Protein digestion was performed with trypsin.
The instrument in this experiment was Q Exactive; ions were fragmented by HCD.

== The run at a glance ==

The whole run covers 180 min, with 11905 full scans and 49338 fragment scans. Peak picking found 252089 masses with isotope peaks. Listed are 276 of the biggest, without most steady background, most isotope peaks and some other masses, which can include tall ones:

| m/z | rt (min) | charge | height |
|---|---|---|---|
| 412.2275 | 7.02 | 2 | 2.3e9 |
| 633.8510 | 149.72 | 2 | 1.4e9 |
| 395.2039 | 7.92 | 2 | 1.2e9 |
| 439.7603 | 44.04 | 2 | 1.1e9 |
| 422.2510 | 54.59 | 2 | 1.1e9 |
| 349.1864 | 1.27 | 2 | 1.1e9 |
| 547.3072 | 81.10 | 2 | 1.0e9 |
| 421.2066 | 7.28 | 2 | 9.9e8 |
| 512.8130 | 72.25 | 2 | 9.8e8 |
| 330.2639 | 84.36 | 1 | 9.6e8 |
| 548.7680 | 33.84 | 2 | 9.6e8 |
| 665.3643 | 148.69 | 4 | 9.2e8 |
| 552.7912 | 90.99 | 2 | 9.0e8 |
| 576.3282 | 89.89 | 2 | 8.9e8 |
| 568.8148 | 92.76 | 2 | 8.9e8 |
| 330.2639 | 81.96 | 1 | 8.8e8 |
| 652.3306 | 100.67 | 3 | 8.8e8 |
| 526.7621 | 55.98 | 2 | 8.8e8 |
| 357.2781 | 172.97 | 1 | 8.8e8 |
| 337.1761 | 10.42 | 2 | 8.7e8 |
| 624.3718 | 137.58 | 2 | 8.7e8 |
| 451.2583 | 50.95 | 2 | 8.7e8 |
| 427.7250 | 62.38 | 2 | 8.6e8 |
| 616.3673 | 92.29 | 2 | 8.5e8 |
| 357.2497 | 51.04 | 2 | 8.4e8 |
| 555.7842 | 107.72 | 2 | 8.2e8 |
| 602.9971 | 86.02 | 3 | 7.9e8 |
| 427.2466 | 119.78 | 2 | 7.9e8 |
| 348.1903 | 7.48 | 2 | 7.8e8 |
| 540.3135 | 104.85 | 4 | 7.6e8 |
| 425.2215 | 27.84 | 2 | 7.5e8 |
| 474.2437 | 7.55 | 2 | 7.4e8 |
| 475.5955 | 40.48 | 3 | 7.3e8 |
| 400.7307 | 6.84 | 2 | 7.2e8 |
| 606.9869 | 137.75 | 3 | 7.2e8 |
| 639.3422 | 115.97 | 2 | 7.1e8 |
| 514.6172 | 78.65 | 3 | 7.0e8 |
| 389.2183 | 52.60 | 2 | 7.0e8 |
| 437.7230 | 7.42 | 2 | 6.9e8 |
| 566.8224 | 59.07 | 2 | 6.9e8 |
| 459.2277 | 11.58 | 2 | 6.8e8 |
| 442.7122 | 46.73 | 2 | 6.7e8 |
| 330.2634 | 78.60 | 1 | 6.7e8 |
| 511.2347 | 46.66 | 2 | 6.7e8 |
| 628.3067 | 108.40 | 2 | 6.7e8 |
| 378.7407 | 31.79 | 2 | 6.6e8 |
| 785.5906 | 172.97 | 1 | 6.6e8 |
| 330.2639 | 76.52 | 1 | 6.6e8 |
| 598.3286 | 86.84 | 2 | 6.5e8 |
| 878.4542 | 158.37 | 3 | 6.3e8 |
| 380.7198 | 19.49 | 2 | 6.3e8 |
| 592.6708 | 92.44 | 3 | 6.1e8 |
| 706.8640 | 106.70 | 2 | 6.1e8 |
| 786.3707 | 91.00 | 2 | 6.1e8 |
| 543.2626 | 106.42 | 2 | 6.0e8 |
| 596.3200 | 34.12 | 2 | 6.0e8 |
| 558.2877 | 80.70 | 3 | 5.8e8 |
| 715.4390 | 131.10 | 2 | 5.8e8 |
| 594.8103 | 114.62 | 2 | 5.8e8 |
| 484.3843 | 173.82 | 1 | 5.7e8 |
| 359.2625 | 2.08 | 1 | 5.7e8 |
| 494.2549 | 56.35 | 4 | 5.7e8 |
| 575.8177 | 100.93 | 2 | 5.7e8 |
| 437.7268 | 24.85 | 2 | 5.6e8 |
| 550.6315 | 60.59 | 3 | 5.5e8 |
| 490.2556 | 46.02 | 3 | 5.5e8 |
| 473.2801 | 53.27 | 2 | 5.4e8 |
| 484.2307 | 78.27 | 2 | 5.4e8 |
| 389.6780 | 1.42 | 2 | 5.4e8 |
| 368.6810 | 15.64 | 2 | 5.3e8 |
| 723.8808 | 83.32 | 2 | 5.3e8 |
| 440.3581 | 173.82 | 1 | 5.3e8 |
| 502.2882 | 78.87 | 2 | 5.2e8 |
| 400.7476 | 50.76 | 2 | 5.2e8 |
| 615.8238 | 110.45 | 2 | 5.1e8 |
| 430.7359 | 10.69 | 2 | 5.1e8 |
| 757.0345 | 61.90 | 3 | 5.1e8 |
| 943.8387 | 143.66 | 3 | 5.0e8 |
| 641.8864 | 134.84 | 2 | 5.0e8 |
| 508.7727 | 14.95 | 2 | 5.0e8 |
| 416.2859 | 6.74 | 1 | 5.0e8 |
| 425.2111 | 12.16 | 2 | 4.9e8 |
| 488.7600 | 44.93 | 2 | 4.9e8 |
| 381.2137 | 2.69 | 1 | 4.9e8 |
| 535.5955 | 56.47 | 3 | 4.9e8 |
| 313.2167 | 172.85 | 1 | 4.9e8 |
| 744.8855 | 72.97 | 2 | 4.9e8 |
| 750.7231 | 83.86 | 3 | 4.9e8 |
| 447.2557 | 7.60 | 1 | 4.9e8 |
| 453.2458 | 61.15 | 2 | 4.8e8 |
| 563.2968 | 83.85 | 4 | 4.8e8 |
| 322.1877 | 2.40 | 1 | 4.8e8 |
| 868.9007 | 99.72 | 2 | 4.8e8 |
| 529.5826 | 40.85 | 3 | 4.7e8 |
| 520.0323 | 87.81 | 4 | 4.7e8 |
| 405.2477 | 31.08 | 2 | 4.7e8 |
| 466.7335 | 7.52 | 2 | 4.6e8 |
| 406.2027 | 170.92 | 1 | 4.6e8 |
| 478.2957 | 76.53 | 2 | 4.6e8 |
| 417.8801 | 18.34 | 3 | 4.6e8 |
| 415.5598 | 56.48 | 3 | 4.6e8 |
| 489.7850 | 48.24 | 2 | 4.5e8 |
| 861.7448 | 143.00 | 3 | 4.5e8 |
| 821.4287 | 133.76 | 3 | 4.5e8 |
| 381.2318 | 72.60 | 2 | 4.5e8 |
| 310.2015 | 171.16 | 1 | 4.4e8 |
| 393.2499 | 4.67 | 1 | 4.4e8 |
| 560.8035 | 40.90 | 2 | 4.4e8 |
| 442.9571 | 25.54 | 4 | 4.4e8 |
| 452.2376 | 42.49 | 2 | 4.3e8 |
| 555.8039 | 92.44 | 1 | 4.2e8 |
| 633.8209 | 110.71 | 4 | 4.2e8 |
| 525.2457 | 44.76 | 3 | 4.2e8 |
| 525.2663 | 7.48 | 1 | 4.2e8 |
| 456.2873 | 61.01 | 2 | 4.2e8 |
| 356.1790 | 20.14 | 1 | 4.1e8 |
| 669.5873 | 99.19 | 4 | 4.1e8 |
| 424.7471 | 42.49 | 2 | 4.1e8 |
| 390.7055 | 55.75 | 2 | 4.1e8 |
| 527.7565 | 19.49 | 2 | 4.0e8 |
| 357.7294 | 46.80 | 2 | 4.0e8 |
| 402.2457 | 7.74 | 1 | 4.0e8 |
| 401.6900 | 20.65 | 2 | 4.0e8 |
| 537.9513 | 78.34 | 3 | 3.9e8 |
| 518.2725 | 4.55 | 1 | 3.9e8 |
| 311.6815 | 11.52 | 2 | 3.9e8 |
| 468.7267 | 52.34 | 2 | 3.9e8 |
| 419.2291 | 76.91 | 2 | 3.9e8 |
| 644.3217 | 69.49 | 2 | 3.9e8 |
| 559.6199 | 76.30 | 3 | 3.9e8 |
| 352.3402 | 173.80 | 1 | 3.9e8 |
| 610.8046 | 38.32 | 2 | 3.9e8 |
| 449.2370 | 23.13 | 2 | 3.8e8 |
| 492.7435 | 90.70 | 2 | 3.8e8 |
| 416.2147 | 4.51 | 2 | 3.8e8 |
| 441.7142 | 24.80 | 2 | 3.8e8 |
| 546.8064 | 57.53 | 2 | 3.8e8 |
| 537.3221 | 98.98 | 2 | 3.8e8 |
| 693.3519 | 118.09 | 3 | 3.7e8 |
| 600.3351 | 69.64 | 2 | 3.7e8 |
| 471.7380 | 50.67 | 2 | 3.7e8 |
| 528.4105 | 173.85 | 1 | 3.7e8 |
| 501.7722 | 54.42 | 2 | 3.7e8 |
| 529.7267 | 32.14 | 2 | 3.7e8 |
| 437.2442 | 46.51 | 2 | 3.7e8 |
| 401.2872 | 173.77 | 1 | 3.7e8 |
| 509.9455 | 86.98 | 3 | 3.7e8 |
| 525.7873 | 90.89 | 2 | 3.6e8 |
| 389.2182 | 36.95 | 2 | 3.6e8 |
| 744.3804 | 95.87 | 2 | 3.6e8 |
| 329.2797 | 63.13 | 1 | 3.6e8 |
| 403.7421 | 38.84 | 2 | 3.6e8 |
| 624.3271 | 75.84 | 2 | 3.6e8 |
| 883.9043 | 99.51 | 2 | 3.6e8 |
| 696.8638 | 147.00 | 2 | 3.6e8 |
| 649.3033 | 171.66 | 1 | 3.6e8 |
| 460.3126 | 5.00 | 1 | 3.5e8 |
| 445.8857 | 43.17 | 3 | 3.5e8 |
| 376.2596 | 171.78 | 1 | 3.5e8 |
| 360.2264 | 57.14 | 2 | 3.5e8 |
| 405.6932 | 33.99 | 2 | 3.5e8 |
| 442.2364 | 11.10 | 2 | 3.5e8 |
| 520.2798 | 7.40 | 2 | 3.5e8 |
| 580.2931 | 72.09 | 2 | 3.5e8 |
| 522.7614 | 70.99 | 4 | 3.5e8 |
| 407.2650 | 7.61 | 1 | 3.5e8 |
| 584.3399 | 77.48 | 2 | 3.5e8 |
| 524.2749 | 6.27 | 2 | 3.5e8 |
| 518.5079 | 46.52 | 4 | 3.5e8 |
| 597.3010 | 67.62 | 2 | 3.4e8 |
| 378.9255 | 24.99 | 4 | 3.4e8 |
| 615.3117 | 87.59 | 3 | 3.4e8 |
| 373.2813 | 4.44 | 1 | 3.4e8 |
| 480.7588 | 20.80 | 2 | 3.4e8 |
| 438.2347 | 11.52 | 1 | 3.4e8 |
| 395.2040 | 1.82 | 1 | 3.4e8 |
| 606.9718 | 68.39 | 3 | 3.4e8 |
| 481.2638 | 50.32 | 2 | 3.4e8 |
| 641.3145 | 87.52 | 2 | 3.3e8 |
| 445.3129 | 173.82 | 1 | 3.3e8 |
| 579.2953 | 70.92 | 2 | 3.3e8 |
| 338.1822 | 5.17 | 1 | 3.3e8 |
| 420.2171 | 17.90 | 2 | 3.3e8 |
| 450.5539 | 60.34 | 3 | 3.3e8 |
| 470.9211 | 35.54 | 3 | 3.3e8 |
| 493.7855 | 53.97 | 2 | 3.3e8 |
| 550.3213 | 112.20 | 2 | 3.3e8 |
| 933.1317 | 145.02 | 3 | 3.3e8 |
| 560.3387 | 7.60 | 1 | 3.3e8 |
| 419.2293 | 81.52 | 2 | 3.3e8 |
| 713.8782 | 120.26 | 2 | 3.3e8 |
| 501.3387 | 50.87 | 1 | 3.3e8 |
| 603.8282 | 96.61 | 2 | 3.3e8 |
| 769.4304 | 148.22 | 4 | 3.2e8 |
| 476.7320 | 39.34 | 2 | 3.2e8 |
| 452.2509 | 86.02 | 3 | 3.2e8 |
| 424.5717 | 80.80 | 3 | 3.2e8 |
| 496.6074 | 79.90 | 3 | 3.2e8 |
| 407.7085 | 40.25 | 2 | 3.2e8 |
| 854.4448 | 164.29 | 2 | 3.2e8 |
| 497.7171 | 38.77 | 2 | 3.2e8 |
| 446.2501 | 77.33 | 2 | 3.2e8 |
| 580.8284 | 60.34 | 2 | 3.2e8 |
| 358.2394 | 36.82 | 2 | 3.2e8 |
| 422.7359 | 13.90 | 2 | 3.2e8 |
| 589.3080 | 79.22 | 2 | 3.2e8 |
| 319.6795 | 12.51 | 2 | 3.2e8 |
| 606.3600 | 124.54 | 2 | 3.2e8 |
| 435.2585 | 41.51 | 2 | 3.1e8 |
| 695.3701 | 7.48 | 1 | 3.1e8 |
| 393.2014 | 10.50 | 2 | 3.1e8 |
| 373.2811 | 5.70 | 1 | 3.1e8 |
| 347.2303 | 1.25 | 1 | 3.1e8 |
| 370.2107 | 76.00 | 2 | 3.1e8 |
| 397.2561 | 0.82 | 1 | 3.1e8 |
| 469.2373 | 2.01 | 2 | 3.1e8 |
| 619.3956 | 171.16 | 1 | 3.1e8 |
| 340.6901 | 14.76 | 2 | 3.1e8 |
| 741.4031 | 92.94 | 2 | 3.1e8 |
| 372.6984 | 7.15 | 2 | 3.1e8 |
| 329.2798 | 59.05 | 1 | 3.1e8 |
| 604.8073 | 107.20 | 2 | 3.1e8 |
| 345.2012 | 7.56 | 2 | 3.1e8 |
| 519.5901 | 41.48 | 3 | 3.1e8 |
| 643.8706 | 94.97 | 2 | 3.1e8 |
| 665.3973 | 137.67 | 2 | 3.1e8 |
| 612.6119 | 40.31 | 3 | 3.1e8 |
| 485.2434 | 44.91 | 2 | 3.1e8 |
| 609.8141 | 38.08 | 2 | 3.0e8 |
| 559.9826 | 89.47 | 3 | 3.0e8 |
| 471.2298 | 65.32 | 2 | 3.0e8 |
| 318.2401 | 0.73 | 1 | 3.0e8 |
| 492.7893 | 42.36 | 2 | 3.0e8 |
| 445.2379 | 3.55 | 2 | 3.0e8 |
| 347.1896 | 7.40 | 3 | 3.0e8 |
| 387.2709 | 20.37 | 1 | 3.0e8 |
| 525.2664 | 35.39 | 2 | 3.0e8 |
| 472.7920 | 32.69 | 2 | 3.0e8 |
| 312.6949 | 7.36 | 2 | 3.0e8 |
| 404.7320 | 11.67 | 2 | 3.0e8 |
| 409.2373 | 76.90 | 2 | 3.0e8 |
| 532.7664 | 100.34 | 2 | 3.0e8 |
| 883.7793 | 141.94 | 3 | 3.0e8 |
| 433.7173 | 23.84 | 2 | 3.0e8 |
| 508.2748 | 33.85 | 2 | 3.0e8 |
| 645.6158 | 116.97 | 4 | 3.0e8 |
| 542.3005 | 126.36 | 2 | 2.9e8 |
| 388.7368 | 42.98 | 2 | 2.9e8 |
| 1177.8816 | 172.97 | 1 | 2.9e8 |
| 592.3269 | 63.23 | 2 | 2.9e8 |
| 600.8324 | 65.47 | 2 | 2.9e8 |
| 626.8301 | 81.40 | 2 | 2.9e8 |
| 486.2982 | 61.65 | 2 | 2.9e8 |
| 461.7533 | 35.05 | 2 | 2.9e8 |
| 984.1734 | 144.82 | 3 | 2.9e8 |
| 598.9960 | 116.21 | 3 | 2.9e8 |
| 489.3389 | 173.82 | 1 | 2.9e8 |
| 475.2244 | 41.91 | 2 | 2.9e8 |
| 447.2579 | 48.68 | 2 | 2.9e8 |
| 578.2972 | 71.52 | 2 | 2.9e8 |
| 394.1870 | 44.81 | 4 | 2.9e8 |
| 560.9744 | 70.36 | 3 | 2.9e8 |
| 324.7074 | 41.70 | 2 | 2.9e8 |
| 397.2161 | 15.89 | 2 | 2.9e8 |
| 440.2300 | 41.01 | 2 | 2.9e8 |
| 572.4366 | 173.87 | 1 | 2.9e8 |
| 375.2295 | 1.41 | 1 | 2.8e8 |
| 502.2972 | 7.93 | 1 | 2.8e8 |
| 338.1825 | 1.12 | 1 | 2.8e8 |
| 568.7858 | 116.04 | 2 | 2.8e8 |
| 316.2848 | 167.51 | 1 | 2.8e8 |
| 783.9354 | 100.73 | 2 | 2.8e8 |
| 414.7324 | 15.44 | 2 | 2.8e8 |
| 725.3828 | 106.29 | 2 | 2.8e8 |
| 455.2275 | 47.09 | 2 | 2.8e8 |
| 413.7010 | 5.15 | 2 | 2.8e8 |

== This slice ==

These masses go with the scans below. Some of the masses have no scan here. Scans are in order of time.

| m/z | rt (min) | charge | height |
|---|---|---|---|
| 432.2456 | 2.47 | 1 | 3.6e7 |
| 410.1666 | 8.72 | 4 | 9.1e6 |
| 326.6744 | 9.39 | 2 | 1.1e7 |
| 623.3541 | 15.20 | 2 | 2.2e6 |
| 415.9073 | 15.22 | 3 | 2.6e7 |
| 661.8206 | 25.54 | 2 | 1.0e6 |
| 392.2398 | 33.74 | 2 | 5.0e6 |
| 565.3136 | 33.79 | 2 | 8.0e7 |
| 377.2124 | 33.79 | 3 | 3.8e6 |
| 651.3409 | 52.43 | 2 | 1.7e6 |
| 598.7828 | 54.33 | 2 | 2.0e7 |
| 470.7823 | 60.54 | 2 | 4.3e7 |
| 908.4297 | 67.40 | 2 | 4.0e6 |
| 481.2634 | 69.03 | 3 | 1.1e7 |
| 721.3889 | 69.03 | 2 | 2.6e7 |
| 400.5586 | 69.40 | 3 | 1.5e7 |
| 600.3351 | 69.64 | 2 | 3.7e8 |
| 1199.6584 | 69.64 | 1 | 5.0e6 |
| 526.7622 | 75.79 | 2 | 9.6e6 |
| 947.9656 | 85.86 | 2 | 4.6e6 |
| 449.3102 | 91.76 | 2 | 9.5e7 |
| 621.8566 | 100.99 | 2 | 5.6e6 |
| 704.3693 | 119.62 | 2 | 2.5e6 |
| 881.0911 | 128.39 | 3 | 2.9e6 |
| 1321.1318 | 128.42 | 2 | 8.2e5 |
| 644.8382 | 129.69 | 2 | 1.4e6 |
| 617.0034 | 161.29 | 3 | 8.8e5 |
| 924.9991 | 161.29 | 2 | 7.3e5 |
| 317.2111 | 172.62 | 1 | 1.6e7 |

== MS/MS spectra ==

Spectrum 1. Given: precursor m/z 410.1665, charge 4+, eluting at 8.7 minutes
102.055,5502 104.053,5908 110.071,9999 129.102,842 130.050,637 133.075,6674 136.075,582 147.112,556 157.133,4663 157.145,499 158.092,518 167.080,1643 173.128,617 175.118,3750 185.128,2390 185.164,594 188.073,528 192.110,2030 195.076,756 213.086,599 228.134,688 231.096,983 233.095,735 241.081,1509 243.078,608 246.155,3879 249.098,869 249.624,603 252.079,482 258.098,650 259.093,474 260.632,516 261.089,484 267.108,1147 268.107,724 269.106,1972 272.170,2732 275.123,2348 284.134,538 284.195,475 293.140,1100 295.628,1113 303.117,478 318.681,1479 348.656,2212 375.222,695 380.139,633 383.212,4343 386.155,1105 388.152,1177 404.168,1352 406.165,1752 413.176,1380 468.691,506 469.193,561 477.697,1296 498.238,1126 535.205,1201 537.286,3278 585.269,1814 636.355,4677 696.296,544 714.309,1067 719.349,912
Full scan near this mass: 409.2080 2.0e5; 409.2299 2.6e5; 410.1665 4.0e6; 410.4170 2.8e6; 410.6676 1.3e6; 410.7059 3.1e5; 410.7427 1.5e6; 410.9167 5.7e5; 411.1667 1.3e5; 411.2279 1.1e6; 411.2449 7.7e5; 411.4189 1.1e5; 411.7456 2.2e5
Ions assigned: y1 at 175.118, y2 at 246.155, y3 at 383.212, y3 2+ at 192.110, y4 at 498.238, y4 2+ at 249.624, y5 at 585.269, y5 2+ at 293.140, y6 at 714.309, b2 at 269.106, b3 at 406.165, b4 at 535.205, b4 2+ at 268.107, y1-NH3 at 158.092, y5-H2O 2+ at 284.134, y6-H2O at 696.296, y6-H2O 2+ at 348.656, y7-H2O 2+ at 413.176, y8-H2O 2+ at 477.697, b3-H2O at 388.152, internal-EE-CO at 231.096, internal-EM-CO at 233.095, internal-EE-H2O at 241.081, internal-EM-H2O at 243.078, internal-HE-H2O at 249.098, internal-EE at 259.093, internal-EM at 261.089, internal-HE at 267.108, internal-HH at 275.123, internal-HHE-H2O at 386.155, internal-HHE at 404.168, imm E at 102.055, imm M at 104.053, imm H at 110.071
Ranked matches: {"MHHEMEEESDHAR": 0.99}

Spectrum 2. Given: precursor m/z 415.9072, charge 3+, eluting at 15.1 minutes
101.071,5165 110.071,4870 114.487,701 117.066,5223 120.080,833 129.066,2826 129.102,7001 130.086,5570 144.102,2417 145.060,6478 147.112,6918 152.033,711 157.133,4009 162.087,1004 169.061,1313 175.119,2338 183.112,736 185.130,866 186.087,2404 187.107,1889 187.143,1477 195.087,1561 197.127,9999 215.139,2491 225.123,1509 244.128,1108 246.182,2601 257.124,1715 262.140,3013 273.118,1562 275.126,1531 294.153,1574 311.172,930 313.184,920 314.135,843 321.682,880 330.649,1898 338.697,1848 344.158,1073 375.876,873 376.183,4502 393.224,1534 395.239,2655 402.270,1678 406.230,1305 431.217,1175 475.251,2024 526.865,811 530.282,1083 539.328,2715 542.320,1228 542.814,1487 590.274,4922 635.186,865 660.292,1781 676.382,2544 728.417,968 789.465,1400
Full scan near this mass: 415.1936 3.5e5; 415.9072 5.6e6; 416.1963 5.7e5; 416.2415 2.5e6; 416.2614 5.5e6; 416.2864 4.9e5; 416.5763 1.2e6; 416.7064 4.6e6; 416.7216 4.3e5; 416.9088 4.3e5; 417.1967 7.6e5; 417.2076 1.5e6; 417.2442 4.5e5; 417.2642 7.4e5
Ions assigned: y1 at 147.112, y2 at 246.182, y4 at 402.270, y5 at 539.328, y6 at 676.382, y6 2+ at 338.697, y7 at 789.465, y7 2+ at 395.239, b2 at 145.060, b3 at 273.118, b4 at 344.158, y1-H2O at 129.102, y1-NH3 at 130.086, y10-NH3 2+ at 542.814, a2 at 117.066, internal-GQA at 257.124, internal-HGV at 294.153, internal-QAI at 313.184, internal-HGVV at 393.224, internal-HHGV at 431.217, imm Q at 101.071, imm H at 110.071
Ranked matches: {"SGQAIIHHGVVK": 0.99}

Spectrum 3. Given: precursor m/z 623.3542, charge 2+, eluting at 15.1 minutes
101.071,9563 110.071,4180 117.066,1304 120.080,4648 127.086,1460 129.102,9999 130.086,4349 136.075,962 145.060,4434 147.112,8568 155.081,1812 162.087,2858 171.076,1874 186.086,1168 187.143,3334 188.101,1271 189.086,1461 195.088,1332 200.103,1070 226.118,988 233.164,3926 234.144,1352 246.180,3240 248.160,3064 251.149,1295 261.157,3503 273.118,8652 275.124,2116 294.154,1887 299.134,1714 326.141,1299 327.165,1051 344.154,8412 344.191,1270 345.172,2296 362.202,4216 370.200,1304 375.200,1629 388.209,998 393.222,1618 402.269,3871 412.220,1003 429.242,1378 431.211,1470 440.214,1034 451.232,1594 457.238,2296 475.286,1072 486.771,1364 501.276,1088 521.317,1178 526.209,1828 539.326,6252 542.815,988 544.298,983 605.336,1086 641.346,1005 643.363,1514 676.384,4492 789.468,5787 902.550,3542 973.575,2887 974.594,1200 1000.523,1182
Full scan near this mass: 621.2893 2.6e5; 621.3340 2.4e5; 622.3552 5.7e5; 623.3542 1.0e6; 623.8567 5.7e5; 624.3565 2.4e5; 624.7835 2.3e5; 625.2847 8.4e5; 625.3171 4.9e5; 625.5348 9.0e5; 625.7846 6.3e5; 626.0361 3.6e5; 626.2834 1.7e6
Same neutral mass as scan 2, at another charge and at about the same time. The peaks in common include scan 2's b3, b4, y1, y2, y4, y5, y6 and y7.
Ions assigned: y1 at 147.112, y2 at 246.180, y4 at 402.269, y5 at 539.326, y6 at 676.384, y7 at 789.468, y8 at 902.550, b2 at 145.060, b3 at 273.118, b4 at 344.154, b5 at 457.238, b9 2+ at 451.232, b10 at 1000.523, y1-H2O at 129.102, y1-NH3 at 130.086, y10-NH3 2+ at 542.815, b4-H2O at 326.141, b5-NH3 at 440.214, a2 at 117.066, a5 at 429.242, internal-GQ at 186.086, internal-HG at 195.088, internal-QA at 200.103, internal-IH at 251.149, internal-HH at 275.124, internal-HGV at 294.154, internal-IHH at 388.209, internal-HGVV at 393.222, internal-HHGV at 431.211, imm Q at 101.071, imm H at 110.071
Ranked matches: {"SGQAIIHHGVVK": 0.99}

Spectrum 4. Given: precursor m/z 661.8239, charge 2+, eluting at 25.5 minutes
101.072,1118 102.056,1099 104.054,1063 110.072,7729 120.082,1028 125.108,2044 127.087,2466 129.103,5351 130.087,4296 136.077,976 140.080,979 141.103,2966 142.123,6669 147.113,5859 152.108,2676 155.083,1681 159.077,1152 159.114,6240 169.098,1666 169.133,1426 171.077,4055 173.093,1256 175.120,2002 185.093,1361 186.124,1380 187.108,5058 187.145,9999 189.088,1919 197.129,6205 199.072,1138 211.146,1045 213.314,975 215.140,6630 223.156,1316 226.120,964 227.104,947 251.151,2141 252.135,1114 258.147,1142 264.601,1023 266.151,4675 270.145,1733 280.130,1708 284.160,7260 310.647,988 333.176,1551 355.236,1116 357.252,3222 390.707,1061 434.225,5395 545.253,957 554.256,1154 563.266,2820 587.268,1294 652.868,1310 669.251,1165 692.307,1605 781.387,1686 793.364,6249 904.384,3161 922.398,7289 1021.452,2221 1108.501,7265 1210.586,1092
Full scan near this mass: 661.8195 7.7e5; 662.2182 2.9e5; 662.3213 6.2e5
Ions assigned: y1 at 147.113, y3 at 333.176, y4 at 434.225, y5 at 563.266, y6 at 692.307, y7 at 793.364, y8 at 922.398, y9 at 1021.452, y10 at 1108.501, b2 at 215.140, y1-H2O at 129.103, y1-NH3 at 130.087, y2-H2O at 258.147, y5-H2O at 545.253, y8-H2O at 904.384, b2-H2O at 197.129, b3-H2O at 284.160, a2 at 187.145, internal-TG at 159.077, internal-SV-CO at 159.114, internal-SV-H2O at 169.098, internal-TS-H2O at 171.077, internal-SV at 187.108, internal-TS at 189.088, imm E at 102.056
Ranked matches: {"LTSVETEETGEK": 0.99}

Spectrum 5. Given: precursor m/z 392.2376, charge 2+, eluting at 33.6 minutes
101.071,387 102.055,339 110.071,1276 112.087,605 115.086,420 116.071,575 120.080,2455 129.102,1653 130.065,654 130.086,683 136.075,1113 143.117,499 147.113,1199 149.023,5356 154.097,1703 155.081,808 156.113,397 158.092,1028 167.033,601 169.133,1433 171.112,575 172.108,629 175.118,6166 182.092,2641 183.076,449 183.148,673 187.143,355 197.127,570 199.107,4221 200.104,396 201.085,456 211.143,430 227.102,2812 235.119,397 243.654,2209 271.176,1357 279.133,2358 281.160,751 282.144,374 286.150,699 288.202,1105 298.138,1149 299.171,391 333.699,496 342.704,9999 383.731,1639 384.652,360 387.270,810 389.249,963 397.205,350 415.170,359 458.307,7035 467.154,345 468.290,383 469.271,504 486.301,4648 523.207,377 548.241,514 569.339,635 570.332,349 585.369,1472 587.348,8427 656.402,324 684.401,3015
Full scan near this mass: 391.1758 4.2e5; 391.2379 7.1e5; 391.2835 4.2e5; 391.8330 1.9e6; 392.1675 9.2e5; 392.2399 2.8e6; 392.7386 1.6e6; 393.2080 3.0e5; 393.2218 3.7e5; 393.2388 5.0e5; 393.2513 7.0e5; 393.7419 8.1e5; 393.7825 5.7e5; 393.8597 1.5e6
Ions assigned: y1 at 175.118, y2 at 288.202, y3 at 387.270, y4 at 458.307, y5 at 587.348, y6 at 684.401, y6 2+ at 342.704, b2 at 197.127, b4 at 397.205, y1-NH3 at 158.092, y2-NH3 at 271.176, y5-H2O at 569.339, y6-H2O 2+ at 333.699, a2 at 169.133, internal-AV-CO at 143.117, internal-AV at 171.112, internal-EA-H2O at 183.076, internal-PE-CO at 199.107, internal-EA at 201.085, internal-PE at 227.102, internal-PEA at 298.138, imm E at 102.055, imm R-NH3 at 112.087
Ranked matches: {"VPEAVLR": 0.99}

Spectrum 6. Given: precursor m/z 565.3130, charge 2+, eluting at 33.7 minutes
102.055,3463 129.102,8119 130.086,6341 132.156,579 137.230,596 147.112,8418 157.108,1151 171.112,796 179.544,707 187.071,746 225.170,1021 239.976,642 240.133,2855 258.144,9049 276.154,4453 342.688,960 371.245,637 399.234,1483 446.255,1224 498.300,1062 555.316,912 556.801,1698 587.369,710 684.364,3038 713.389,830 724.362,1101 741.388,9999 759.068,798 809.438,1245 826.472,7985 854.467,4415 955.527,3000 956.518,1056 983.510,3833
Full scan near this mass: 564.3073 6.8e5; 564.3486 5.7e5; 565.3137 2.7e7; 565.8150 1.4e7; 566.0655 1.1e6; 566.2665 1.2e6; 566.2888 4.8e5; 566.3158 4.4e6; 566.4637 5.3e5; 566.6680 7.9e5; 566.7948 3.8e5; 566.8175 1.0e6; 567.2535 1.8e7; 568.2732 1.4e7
Ions assigned: y1 at 147.112, y2 at 276.154, y4 at 446.255, b3 at 399.234, b4 at 498.300, b5 at 555.316, b6 at 684.364, b6 2+ at 342.688, b7 at 741.388, b8 at 854.467, b9 at 983.510, y1-H2O at 129.102, y1-NH3 at 130.086, y2-H2O at 258.144, y7-H2O at 713.389, b7-NH3 at 724.362, a3 at 371.245, a8 at 826.472, prec-NH3 2+ at 556.801, internal-GI at 171.112, internal-GE at 187.071, imm E at 102.055
Ranked matches: {"RLEVGEGIEK": 0.99}

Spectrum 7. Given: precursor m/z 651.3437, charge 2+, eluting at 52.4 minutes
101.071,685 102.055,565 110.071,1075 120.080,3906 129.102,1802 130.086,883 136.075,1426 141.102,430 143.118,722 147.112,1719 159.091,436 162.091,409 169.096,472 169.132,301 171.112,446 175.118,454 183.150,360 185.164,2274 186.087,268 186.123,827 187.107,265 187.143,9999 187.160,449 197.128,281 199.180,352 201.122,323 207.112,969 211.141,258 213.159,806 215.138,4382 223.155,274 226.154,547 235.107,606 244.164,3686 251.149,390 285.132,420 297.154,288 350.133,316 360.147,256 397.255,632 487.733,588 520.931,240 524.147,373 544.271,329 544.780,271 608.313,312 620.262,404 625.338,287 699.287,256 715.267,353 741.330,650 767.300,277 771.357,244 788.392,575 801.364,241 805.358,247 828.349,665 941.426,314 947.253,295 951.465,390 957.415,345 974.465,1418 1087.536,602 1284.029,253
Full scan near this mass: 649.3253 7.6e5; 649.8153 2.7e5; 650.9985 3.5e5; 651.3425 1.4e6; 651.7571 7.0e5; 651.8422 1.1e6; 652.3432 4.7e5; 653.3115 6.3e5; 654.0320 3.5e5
Ions assigned: y1 at 147.112, y3 at 397.255, y5 at 625.338, y6 at 788.392, y8 at 974.465, y8 2+ at 487.733, y9 at 1087.536, y9 2+ at 544.271, b2 at 215.138, y1-H2O at 129.102, y1-NH3 at 130.086, y5-NH3 at 608.313, b2-H2O at 197.128, a2 at 187.143, internal-LG-CO at 143.118, internal-LG at 171.112, internal-HI-CO at 223.155, internal-HI at 251.149, internal-GEY at 350.133, imm E at 102.055, imm H at 110.071, imm Y at 136.075
Ranked matches: {"TLLGEYNNHIK": 0.85}

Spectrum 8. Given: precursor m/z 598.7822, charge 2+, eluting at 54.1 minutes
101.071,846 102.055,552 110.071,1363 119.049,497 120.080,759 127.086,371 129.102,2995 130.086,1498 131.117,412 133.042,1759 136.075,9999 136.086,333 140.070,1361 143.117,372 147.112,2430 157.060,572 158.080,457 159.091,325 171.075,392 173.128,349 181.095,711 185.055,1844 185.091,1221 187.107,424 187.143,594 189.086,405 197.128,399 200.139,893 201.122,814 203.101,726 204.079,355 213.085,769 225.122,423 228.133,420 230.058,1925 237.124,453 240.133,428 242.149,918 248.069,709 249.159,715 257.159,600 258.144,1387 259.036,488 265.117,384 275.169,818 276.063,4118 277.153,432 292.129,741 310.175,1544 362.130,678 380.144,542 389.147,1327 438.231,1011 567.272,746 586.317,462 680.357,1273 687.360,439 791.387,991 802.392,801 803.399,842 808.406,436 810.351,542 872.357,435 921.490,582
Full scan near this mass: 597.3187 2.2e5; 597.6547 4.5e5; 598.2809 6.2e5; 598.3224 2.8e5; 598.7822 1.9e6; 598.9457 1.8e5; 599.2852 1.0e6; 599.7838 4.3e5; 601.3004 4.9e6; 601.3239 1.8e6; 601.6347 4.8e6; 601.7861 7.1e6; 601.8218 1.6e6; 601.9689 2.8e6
Ions assigned: y1 at 147.112, y2 at 275.169, y3 at 438.231, y4 at 567.272, y5 at 680.357, y6 at 808.406, y7 at 921.490, b2 at 276.063, b3 at 389.147, y1-H2O at 129.102, y1-NH3 at 130.086, y2-H2O at 257.159, y2-NH3 at 258.144, y6-NH3 at 791.387, a1 at 133.042, a2 at 248.069, internal-LQ at 242.149, internal-YQ at 292.129, imm Q at 101.071, imm E at 102.055, imm Y at 136.075
Ranked matches: {"C[+57.0215]DLQLEYQK": 0.99}

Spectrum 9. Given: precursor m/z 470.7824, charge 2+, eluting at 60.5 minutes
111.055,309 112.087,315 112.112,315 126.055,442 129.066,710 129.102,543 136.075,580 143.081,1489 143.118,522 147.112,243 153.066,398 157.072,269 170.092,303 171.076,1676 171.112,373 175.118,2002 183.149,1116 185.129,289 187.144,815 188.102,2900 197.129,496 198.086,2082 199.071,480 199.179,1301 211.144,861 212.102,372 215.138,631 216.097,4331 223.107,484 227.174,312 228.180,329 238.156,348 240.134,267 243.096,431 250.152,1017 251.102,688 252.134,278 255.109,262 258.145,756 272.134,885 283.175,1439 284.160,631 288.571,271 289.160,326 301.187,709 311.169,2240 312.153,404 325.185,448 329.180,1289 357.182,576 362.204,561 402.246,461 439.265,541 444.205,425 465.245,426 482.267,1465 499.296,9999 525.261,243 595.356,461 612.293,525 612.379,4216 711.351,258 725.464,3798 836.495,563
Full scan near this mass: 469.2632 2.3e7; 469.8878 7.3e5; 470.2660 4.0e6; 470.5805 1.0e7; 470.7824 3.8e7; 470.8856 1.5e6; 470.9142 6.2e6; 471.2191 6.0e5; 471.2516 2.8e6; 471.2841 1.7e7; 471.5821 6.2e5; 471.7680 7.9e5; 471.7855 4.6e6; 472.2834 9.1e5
Ions assigned: y1 at 175.118, y2 at 289.160, y3 at 402.246, y4 at 499.296, y4 2+ at 250.152, y5 at 612.379, y6 at 725.464, b2 at 216.097, b3 at 329.180, y2-NH3 at 272.134, y4-NH3 at 482.267, y5-NH3 at 595.356, b2-H2O at 198.086, b2-NH3 at 199.071, b3-H2O at 311.169, b3-NH3 at 312.153, a2 at 188.102, a3 at 301.187, internal-LP-CO at 183.149, internal-TL-CO at 187.144, internal-TL-H2O at 197.129, internal-LL-CO at 199.179, internal-LP at 211.144, internal-TL at 215.138, internal-LL at 227.174, internal-PIN at 325.185, imm R-NH3 at 112.087
Ranked matches: {"NTLLPINR": 0.99}

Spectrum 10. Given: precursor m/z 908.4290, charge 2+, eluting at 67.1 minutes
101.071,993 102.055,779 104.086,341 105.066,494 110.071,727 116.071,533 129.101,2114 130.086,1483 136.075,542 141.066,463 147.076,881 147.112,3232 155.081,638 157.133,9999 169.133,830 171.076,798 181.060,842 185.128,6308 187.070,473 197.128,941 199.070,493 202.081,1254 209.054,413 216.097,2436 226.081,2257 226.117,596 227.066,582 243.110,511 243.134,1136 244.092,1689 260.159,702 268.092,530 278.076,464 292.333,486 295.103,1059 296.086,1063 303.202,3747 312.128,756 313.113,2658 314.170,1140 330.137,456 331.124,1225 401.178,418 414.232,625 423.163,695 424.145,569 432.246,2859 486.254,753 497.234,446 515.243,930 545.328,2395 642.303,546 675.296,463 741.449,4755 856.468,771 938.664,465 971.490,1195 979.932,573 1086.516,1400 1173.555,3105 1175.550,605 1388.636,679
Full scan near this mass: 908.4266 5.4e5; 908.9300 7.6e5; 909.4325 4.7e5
Ions assigned: y1 at 147.112, y3 at 303.202, y4 at 432.246, y5 at 545.328, y7 at 741.449, y8 at 856.468, y9 at 971.490, y9 2+ at 486.254, y10 at 1086.516, y11 at 1173.555, y13 at 1388.636, b2 at 185.128, b3 at 314.170, b5 at 515.243, y1-H2O at 129.101, y1-NH3 at 130.086, y4-H2O at 414.232, y12-H2O 2+ at 642.303, b5-H2O at 497.234, a2 at 157.133, internal-PV-CO at 169.133, internal-EG at 187.070, internal-PV at 197.128, internal-NS at 202.081, internal-SQ at 216.097, internal-EN-H2O at 226.081, internal-IE at 243.134, internal-EN at 244.092, internal-NSQ-H2O at 312.128, internal-ENS-H2O at 313.113, internal-NSQ at 330.137, internal-ENS at 331.124, imm Q at 101.071, imm E at 102.055
Ranked matches: {"AIENSQSDN[+0.9840]DPVLEGVK": 0.98}

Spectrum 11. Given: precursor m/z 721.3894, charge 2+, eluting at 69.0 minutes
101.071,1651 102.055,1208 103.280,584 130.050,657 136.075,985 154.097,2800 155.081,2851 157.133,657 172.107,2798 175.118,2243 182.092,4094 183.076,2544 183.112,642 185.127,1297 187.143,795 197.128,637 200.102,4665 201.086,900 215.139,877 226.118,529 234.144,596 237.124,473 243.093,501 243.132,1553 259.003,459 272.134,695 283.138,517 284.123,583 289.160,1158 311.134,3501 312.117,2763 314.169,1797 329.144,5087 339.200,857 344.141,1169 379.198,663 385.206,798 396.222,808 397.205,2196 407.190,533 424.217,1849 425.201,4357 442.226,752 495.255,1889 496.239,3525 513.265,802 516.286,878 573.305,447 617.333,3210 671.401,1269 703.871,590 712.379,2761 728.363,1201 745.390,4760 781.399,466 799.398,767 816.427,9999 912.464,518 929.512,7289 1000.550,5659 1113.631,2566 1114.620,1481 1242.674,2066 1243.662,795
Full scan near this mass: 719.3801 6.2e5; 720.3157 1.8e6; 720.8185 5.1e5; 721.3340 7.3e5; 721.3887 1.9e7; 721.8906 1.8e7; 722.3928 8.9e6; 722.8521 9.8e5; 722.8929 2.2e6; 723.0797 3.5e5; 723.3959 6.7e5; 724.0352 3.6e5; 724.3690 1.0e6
Ions assigned: y1 at 175.118, y2 at 289.160, y4 at 516.286, y5 at 617.333, y6 at 745.390, y7 at 816.427, y8 at 929.512, y9 at 1000.550, y10 at 1113.631, y11 at 1242.674, b2 at 200.102, b3 at 329.144, b4 at 442.226, b5 at 513.265, y2-NH3 at 272.134, y6-NH3 at 728.363, y7-NH3 at 799.398, b2-H2O at 182.092, b2-NH3 at 183.076, b3-H2O at 311.134, b3-NH3 at 312.117, b4-H2O at 424.217, b4-NH3 at 425.201, b5-H2O at 495.255, b5-NH3 at 496.239, a1 at 101.071, a2 at 172.107, prec-H2O 2+ at 712.379, internal-LA-CO at 157.133, internal-LA at 185.127, internal-AE at 201.086, internal-EL-CO at 215.139, internal-EL at 243.132, internal-AEL at 314.169, internal-AELA at 385.206, imm E at 102.055
Ranked matches: {"QAELALAQTNLNR": 0.99}

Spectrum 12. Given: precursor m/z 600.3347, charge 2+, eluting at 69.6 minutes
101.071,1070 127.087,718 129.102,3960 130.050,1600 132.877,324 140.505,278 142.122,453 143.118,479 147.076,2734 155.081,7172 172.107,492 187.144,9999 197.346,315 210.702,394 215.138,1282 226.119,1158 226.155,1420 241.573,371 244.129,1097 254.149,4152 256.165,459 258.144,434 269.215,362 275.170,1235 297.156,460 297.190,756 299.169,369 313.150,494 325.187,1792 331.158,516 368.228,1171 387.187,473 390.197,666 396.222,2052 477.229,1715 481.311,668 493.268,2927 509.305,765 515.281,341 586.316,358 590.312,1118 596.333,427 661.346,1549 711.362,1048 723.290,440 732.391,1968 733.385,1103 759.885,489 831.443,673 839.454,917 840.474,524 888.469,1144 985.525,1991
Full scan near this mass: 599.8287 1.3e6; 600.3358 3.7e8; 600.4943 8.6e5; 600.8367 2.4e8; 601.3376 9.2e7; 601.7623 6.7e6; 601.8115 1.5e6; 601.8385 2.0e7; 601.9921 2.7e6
Ions assigned: y1 at 147.076, y2 at 275.170, y3 at 390.197, y4 at 477.229, y5 at 590.312, y6 at 661.346, y7 at 732.391, y8 at 831.443, y9 at 888.469, y10 at 985.525, y10 2+ at 493.268, b2 at 215.138, y1-NH3 at 130.050, y2-NH3 at 258.144, a2 at 187.144, internal-PG-CO at 127.087, internal-PG at 155.081, internal-DK at 244.129, internal-PGV at 254.149, internal-AAL at 256.165, internal-GVAA at 299.169, internal-SDK-H2O at 313.150, internal-PGVA at 325.187, internal-SDK at 331.158, internal-ALSD at 387.187, internal-PGVAA at 396.222, internal-PGVAAL at 509.305, imm Q at 101.071
Ranked matches: {"TLPGVAALSDKQ": 0.99}

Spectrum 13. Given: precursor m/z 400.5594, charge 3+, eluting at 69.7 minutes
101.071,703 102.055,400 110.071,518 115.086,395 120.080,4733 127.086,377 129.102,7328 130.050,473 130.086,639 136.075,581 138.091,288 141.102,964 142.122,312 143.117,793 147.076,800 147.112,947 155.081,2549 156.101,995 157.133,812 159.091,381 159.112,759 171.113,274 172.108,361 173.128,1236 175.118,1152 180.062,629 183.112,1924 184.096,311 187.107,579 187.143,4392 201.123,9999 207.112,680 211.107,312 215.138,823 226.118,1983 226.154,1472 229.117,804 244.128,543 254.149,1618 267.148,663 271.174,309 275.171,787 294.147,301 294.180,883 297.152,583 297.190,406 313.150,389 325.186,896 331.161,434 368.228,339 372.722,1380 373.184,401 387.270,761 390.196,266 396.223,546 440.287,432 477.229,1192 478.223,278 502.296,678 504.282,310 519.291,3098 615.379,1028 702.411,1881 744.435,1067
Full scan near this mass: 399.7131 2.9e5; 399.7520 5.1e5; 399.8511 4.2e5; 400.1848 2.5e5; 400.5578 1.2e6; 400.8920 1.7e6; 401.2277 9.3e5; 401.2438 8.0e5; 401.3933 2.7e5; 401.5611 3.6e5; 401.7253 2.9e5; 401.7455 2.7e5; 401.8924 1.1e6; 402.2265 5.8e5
The same neutral mass as scan 12, at another charge and at about the same time. Recurring here: scan 12's b2, y1, y2, y3 and y4.
Ions assigned: y1 at 147.076, y2 at 275.171, y2 2+ at 138.091, y3 at 390.196, y4 at 477.229, b2 at 215.138, y1-NH3 at 130.050, b3-H2O at 294.180, a2 at 187.143, imm Q at 101.071
Ranked matches: {"TLPGVAALSDKQ": 0.90}

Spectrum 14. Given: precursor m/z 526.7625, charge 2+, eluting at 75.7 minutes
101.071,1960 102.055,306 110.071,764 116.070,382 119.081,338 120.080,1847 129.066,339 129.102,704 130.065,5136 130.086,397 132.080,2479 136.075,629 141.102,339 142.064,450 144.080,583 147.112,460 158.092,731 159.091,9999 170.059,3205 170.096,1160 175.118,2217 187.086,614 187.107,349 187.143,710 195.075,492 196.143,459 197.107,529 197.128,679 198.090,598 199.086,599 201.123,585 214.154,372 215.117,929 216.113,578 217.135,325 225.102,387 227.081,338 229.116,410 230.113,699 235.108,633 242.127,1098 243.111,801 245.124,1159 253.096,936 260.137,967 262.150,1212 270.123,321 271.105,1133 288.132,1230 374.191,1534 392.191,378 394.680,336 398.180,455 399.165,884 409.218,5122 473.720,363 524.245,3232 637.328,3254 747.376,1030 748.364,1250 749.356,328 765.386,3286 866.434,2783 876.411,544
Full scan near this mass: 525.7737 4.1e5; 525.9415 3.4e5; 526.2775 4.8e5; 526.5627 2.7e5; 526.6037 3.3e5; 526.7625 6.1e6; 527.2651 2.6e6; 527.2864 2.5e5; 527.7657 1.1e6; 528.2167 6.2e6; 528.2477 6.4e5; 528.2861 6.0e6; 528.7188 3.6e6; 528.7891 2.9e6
Ions assigned: y1 at 175.118, y2 at 262.150, y3 at 409.218, y4 at 524.245, y5 at 637.328, y6 at 765.386, y7 at 866.434, b2 at 288.132, y1-NH3 at 158.092, y2-NH3 at 245.124, y3-NH3 at 392.191, y6-H2O at 747.376, y6-NH3 at 748.364, y6-H2O 2+ at 374.191, b2-H2O at 270.123, b3-H2O at 398.180, b3-NH3 at 399.165, a2 at 260.137, internal-ID-CO at 201.123, internal-ID at 229.116, internal-TQ at 230.113, internal-FS at 235.108, imm Q at 101.071, imm F at 120.080, imm W at 159.091
Ranked matches: {"WTQIDFSR": 0.99}

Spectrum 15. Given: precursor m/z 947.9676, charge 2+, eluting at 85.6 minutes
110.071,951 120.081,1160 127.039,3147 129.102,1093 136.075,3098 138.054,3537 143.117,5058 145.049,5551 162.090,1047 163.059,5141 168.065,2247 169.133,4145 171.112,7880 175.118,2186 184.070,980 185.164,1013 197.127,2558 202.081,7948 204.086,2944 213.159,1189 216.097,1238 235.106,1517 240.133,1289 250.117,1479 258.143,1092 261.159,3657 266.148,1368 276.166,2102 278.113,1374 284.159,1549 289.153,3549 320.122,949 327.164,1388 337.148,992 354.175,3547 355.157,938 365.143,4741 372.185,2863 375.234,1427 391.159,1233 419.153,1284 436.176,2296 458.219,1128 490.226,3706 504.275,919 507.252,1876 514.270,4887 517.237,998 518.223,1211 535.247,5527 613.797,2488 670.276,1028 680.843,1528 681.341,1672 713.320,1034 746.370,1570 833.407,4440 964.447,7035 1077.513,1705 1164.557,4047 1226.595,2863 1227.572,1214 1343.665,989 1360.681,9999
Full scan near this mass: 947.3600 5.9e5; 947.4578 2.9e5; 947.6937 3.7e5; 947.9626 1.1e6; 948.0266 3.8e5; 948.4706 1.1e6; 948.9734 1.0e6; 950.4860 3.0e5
Ions assigned: y1 at 175.118, y2 at 276.166, y3 at 375.234, y4 at 504.275, y6 at 746.370, y7 at 833.407, y8 at 964.447, y10 at 1164.557, y12 at 1360.681, y12 2+ at 680.843, b2 at 171.112, b3 at 258.143, b4 at 372.185, b5 at 535.247, y12-NH3 at 1343.665, b3-H2O at 240.133, b4-H2O at 354.175, b4-NH3 at 355.157, b5-H2O at 517.237, b5-NH3 at 518.223, a2 at 143.117, a5 at 507.252, internal-PV-CO at 169.133, internal-SN-H2O at 184.070, internal-PV at 197.127, internal-SN at 202.081, internal-NY-CO at 250.117, internal-PVS-H2O at 266.148, internal-NY at 278.113, internal-PVS at 284.159, internal-SNY at 365.143, internal-QEVT at 458.219, imm Y at 136.075, y12 2+ isotope at 681.341
Ranked matches: {"AVSNYPVSIMSNQEVTR": 0.99}

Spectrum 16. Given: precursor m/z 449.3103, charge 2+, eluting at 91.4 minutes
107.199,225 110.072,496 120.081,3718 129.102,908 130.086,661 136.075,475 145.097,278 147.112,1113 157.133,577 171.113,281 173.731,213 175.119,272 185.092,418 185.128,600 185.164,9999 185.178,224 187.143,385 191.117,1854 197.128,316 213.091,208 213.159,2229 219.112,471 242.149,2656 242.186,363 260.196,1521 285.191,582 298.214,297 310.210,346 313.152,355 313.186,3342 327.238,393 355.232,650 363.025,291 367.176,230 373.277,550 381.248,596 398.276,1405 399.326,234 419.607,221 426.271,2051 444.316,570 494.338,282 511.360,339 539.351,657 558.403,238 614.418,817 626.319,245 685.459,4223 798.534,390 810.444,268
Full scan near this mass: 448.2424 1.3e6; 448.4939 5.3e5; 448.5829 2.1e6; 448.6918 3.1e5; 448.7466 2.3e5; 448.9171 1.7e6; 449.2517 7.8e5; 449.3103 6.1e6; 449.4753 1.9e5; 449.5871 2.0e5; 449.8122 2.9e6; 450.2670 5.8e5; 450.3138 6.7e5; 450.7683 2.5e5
Ions assigned: y1 at 147.112, y2 at 260.196, y3 at 373.277, y4 at 444.316, y6 at 614.418, y7 at 685.459, y8 at 798.534, b2 at 213.159, y1-H2O at 129.102, y1-NH3 at 130.086, y2-H2O at 242.186, a2 at 185.164, internal-IA-CO at 157.133, internal-GL at 171.113, internal-IA at 185.128, internal-IAG at 242.149, internal-AGLA at 313.186, internal-IAGL at 355.232
Ranked matches: {"VIAGLAILK": 0.98}

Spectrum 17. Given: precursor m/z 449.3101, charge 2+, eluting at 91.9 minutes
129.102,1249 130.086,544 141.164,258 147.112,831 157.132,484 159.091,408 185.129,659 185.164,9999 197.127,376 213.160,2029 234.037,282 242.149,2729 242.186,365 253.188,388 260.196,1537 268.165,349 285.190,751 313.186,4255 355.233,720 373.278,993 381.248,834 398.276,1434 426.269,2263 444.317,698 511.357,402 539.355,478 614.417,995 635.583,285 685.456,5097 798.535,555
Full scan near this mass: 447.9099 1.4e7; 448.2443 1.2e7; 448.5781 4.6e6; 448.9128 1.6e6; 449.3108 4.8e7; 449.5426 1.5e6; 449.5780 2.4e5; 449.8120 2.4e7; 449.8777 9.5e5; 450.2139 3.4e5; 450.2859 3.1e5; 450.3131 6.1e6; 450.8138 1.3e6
The same precursor as scan 16. Shared peaks include scan 16's b2, y1, y2, y3, y4, y6, y7 and y8.
Ions assigned: y1 at 147.112, y2 at 260.196, y3 at 373.278, y4 at 444.317, y6 at 614.417, y7 at 685.456, y8 at 798.535, b2 at 213.160, y1-H2O at 129.102, y1-NH3 at 130.086, y2-H2O at 242.186, a2 at 185.164, internal-IA-CO at 157.132, internal-IA at 185.129, internal-IAG at 242.149, internal-AGLA at 313.186, internal-IAGL at 355.233
Ranked matches: {"VIAGLAILK": 0.99}

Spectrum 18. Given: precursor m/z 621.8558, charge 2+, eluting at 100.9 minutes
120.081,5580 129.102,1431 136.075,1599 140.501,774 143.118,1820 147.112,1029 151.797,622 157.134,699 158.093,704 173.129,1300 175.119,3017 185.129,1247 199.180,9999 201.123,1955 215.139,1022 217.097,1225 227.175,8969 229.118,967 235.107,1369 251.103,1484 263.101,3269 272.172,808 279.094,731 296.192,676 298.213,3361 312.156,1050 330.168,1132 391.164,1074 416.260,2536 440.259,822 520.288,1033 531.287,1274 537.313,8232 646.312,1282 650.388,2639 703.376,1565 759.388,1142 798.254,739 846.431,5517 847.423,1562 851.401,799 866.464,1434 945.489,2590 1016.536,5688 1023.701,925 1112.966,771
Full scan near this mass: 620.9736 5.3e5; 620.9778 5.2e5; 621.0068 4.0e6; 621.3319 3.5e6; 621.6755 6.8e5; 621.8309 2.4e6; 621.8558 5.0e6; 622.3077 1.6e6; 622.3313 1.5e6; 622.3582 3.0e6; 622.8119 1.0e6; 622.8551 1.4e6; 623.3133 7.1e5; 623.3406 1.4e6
Ions assigned: y1 at 175.119, y3 at 416.260, y4 at 531.287, y5 at 646.312, y7 at 846.431, y8 at 945.489, y9 at 1016.536, b2 at 227.175, b3 at 298.213, y1-NH3 at 158.093, a2 at 199.180, internal-LA-CO at 157.134, internal-SL-CO at 173.129, internal-LA at 185.129, internal-SL at 201.123, internal-LD at 229.118
Ranked matches: {"ILAVSLDDLQR": 0.99}

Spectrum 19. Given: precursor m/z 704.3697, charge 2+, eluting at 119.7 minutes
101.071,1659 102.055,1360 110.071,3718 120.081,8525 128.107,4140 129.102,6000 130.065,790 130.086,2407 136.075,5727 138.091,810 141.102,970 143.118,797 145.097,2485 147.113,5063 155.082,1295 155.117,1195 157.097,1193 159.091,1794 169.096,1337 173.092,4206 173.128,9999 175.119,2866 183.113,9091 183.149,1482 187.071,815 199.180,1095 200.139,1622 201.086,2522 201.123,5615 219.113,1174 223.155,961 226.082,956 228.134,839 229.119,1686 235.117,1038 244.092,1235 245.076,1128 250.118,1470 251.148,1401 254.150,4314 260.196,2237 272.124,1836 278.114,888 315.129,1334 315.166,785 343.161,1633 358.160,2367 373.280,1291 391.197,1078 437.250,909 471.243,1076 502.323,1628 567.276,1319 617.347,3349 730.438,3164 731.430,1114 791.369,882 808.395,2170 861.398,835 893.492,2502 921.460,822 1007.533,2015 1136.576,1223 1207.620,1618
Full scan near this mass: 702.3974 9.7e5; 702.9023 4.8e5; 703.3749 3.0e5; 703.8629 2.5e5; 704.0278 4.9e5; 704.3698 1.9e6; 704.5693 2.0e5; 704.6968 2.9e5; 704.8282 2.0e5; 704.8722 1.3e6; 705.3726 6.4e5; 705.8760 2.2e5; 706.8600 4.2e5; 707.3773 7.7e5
Ions assigned: y1 at 147.113, y2 at 260.196, y3 at 373.280, y4 at 502.323, y5 at 617.347, y6 at 730.438, y7 at 893.492, y8 at 1007.533, y9 at 1136.576, y10 at 1207.620, b2 at 201.123, y1-H2O at 129.102, y1-NH3 at 130.086, b2-H2O at 183.113, b3-H2O at 254.150, a2 at 173.128, internal-TA-CO at 145.097, internal-TA-H2O at 155.082, internal-TA at 173.092, internal-AE at 201.086, internal-EN-H2O at 226.082, internal-ID at 229.119, internal-EN at 244.092, internal-DE at 245.076, internal-NY-CO at 250.118, internal-NY at 278.114, internal-AEN at 315.129, internal-IDE at 358.160, internal-NYI at 391.197, internal-IDEI at 471.243, imm E at 102.055, imm Y at 136.075
Ranked matches: {"VTAENYIDEIIK": 0.99}

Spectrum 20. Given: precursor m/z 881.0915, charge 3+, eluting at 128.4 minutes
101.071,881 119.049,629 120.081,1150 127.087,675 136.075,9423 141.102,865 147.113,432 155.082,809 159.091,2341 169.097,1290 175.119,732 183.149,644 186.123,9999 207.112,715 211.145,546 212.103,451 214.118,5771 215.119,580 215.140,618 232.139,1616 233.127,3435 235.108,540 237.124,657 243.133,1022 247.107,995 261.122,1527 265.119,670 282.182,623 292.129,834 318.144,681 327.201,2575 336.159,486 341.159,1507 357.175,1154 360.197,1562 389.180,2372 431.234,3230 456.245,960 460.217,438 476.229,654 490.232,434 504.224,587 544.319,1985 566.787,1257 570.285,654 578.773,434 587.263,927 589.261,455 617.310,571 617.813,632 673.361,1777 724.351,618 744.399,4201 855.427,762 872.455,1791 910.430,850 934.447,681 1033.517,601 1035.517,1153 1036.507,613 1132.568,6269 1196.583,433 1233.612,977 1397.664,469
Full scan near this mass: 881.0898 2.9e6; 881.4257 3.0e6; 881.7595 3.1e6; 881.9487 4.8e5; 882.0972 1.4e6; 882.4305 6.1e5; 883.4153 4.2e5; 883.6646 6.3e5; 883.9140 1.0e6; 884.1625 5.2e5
Ions assigned: y1 at 175.119, y2 at 232.139, y3 at 360.197, y4 at 431.234, y5 at 544.319, y6 at 673.361, y7 at 744.399, y8 at 872.455, y9 at 1035.517, y10 at 1132.568, y10 2+ at 566.787, y11 at 1233.612, y11 2+ at 617.310, b2 at 214.118, b3 at 327.201, b4 at 456.245, b5 at 570.285, b7 at 724.351, b8 at 910.430, y8-NH3 at 855.427, a2 at 186.123, internal-PG-CO at 127.087, internal-PG at 155.082, internal-AY-CO at 207.112, internal-NP at 212.103, internal-LE-CO at 215.140, internal-PY-CO at 233.127, internal-AY at 235.108, internal-YT-CO at 237.124, internal-LE at 243.133, internal-YT-H2O at 247.107, internal-PY at 261.122, internal-YT at 265.119, internal-YQ at 292.129, internal-PGW at 341.159, internal-LEN at 357.175, internal-PYQ at 389.180, internal-PYQA at 460.217, internal-PGWY at 504.224, internal-PYQAE at 589.261, imm Q at 101.071, imm Y at 136.075, imm W at 159.091, b2 isotope at 215.119, y11 2+ isotope at 617.813
Ranked matches: {"NVLENPGWYTAYTPYQAEIAQGR": 0.99}

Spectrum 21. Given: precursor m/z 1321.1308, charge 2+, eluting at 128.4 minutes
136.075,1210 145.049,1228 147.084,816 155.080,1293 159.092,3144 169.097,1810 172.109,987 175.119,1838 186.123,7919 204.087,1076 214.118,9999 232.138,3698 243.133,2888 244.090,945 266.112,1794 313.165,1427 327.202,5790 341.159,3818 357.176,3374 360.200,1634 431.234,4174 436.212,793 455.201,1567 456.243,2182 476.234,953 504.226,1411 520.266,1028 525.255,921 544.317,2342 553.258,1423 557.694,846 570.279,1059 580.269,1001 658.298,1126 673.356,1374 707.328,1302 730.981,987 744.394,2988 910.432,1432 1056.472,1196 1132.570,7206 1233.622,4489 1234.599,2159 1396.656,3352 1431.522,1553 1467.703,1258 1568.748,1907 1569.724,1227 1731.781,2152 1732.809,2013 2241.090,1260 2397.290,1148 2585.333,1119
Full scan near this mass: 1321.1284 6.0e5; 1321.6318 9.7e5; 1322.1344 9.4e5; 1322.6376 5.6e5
The same neutral mass as scan 20, at another charge and at about the same time. Recurring here: that scan's y2, y3, y4, y5, y6, y7, y10 and y11.
Ions assigned: y1 at 175.119, y2 at 232.138, y3 at 360.200, y4 at 431.234, y5 at 544.317, y6 at 673.356, y7 at 744.394, y10 at 1132.570, y11 at 1233.622, y12 at 1396.656, y13 at 1467.703, y14 at 1568.748, b2 at 214.118, b3 at 327.202, b4 at 456.243, b5 at 570.279, b8 at 910.432, b5-NH3 at 553.258, b7-NH3 at 707.328, b9-NH3 at 1056.472, a2 at 186.123, internal-PG at 155.080, internal-LE at 243.133, internal-EN at 244.090, internal-PGW at 341.159, internal-LEN at 357.176, internal-NPGW at 455.201, imm Y at 136.075, imm W at 159.092
Ranked matches: {"NVLENPGWYTAYTPYQAEIAQGR": 0.99}

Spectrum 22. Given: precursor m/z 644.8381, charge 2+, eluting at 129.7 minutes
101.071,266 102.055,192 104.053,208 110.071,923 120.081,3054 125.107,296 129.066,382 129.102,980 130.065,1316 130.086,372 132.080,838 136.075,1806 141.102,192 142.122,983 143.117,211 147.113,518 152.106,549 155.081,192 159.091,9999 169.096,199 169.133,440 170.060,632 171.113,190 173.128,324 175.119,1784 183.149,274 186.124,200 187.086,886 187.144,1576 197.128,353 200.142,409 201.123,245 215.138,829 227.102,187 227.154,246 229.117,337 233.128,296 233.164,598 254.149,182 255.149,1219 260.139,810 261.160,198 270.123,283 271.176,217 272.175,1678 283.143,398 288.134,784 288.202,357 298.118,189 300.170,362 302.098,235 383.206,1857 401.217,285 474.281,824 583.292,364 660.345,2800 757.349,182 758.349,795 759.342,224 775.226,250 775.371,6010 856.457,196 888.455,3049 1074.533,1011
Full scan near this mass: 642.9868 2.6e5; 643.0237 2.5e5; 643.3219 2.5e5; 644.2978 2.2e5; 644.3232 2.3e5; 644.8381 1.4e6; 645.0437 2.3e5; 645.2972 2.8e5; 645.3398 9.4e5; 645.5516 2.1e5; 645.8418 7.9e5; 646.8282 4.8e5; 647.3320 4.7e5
Ions assigned: y1 at 175.119, y2 at 288.202, y3 at 474.281, y5 at 660.345, y6 at 775.371, y7 at 888.455, y8 at 1074.533, b2 at 215.138, b3 at 401.217, y2-NH3 at 271.176, y6-NH3 at 758.349, b2-H2O at 197.128, b3-H2O at 383.206, a2 at 187.144, internal-LN[+0.9840]-CO at 201.123, internal-LN[+0.9840] at 229.117, internal-TW-CO at 260.139, internal-TW-H2O at 270.123, internal-WL-CO at 272.175, internal-TW at 288.134, internal-WL at 300.170, internal-N[+0.9840]GE at 302.098, imm E at 102.055, imm W at 159.091
Ranked matches: {"LTWLN[+0.9840]GEWLR": 0.99}

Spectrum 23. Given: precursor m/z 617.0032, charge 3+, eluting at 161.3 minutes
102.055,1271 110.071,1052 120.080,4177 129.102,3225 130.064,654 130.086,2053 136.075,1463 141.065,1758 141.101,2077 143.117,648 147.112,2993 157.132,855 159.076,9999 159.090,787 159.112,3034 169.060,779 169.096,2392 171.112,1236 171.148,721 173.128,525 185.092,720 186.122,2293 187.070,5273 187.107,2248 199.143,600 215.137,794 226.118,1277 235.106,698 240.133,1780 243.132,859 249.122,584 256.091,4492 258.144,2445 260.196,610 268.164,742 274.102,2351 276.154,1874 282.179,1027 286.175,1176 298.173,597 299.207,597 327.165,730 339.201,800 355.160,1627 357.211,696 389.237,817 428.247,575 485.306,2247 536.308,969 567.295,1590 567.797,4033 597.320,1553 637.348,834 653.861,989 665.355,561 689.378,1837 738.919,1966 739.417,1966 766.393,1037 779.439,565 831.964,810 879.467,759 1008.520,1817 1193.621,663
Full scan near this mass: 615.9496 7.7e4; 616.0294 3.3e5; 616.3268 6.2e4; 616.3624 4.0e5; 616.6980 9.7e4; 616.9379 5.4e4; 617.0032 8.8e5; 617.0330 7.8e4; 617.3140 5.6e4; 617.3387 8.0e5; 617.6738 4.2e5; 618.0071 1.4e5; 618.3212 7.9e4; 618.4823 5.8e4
Ions assigned: y1 at 147.112, y2 at 276.154, y3 at 389.237, y4 at 536.308, y5 at 637.348, y6 at 766.393, y7 at 879.467, y8 at 1008.520, y9 at 1193.621, y9 2+ at 597.320, y10 2+ at 653.861, y11 2+ at 689.378, y12 2+ at 738.919, y14 2+ at 831.964, b2 at 187.070, b3 at 274.102, y1-H2O at 129.102, y1-NH3 at 130.086, y2-H2O at 258.144, y13-H2O 2+ at 779.439, b2-H2O at 169.060, b3-H2O at 256.091, b4-H2O at 355.160, a2 at 159.076, internal-VA-CO at 143.117, internal-SV-CO at 159.112, internal-SV-H2O at 169.096, internal-VA at 171.112, internal-VV-CO at 171.148, internal-SV at 187.107, internal-VV at 199.143, internal-EI-CO at 215.137, internal-EI at 243.132, internal-TF at 249.122, internal-SVV-H2O at 268.164, internal-SVV at 286.175, internal-LK[+57.0215] at 299.207, internal-ASVV at 357.211, internal-LK[+57.0215]E at 428.247, imm E at 102.055, imm F at 120.080, y12 2+ isotope at 739.417
Ranked matches: {"DASVVALK[+57.0215]EIETFIEK": 0.90}

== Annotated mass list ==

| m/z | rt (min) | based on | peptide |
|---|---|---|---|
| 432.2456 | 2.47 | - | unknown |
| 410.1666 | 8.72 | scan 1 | MHHEMEEESDHAR |
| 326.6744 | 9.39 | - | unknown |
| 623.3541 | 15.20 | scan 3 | SGQAIIHHGVVK |
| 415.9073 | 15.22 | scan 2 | SGQAIIHHGVVK |
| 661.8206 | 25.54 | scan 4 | LTSVETEETGEK |
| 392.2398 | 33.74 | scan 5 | VPEAVLR |
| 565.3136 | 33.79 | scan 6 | RLEVGEGIEK |
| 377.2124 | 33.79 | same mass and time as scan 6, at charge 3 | RLEVGEGIEK |
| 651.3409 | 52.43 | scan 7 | TLLGEYNNHIK |
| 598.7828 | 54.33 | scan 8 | C[+57.0215]DLQLEYQK |
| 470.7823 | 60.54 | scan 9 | NTLLPINR |
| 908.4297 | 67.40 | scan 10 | AIENSQSDN[+0.9840]DPVLEGVK |
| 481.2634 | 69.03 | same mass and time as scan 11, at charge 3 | QAELALAQTNLNR |
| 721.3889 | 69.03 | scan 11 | QAELALAQTNLNR |
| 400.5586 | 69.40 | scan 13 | TLPGVAALSDKQ |
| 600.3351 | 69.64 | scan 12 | TLPGVAALSDKQ |
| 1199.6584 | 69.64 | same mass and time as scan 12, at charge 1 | TLPGVAALSDKQ |
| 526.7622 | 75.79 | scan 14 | WTQIDFSR |
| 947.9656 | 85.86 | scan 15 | AVSNYPVSIMSNQEVTR |
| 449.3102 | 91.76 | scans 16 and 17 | VIAGLAILK |
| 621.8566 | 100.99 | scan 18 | ILAVSLDDLQR |
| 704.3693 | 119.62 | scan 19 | VTAENYIDEIIK |
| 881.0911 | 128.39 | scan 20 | NVLENPGWYTAYTPYQAEIAQGR |
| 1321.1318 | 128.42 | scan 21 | NVLENPGWYTAYTPYQAEIAQGR |
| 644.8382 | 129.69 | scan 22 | LTWLN[+0.9840]GEWLR |
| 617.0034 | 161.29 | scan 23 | DASVVALK[+57.0215]EIETFIEK |
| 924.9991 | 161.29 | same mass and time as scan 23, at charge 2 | DASVVALK[+57.0215]EIETFIEK |
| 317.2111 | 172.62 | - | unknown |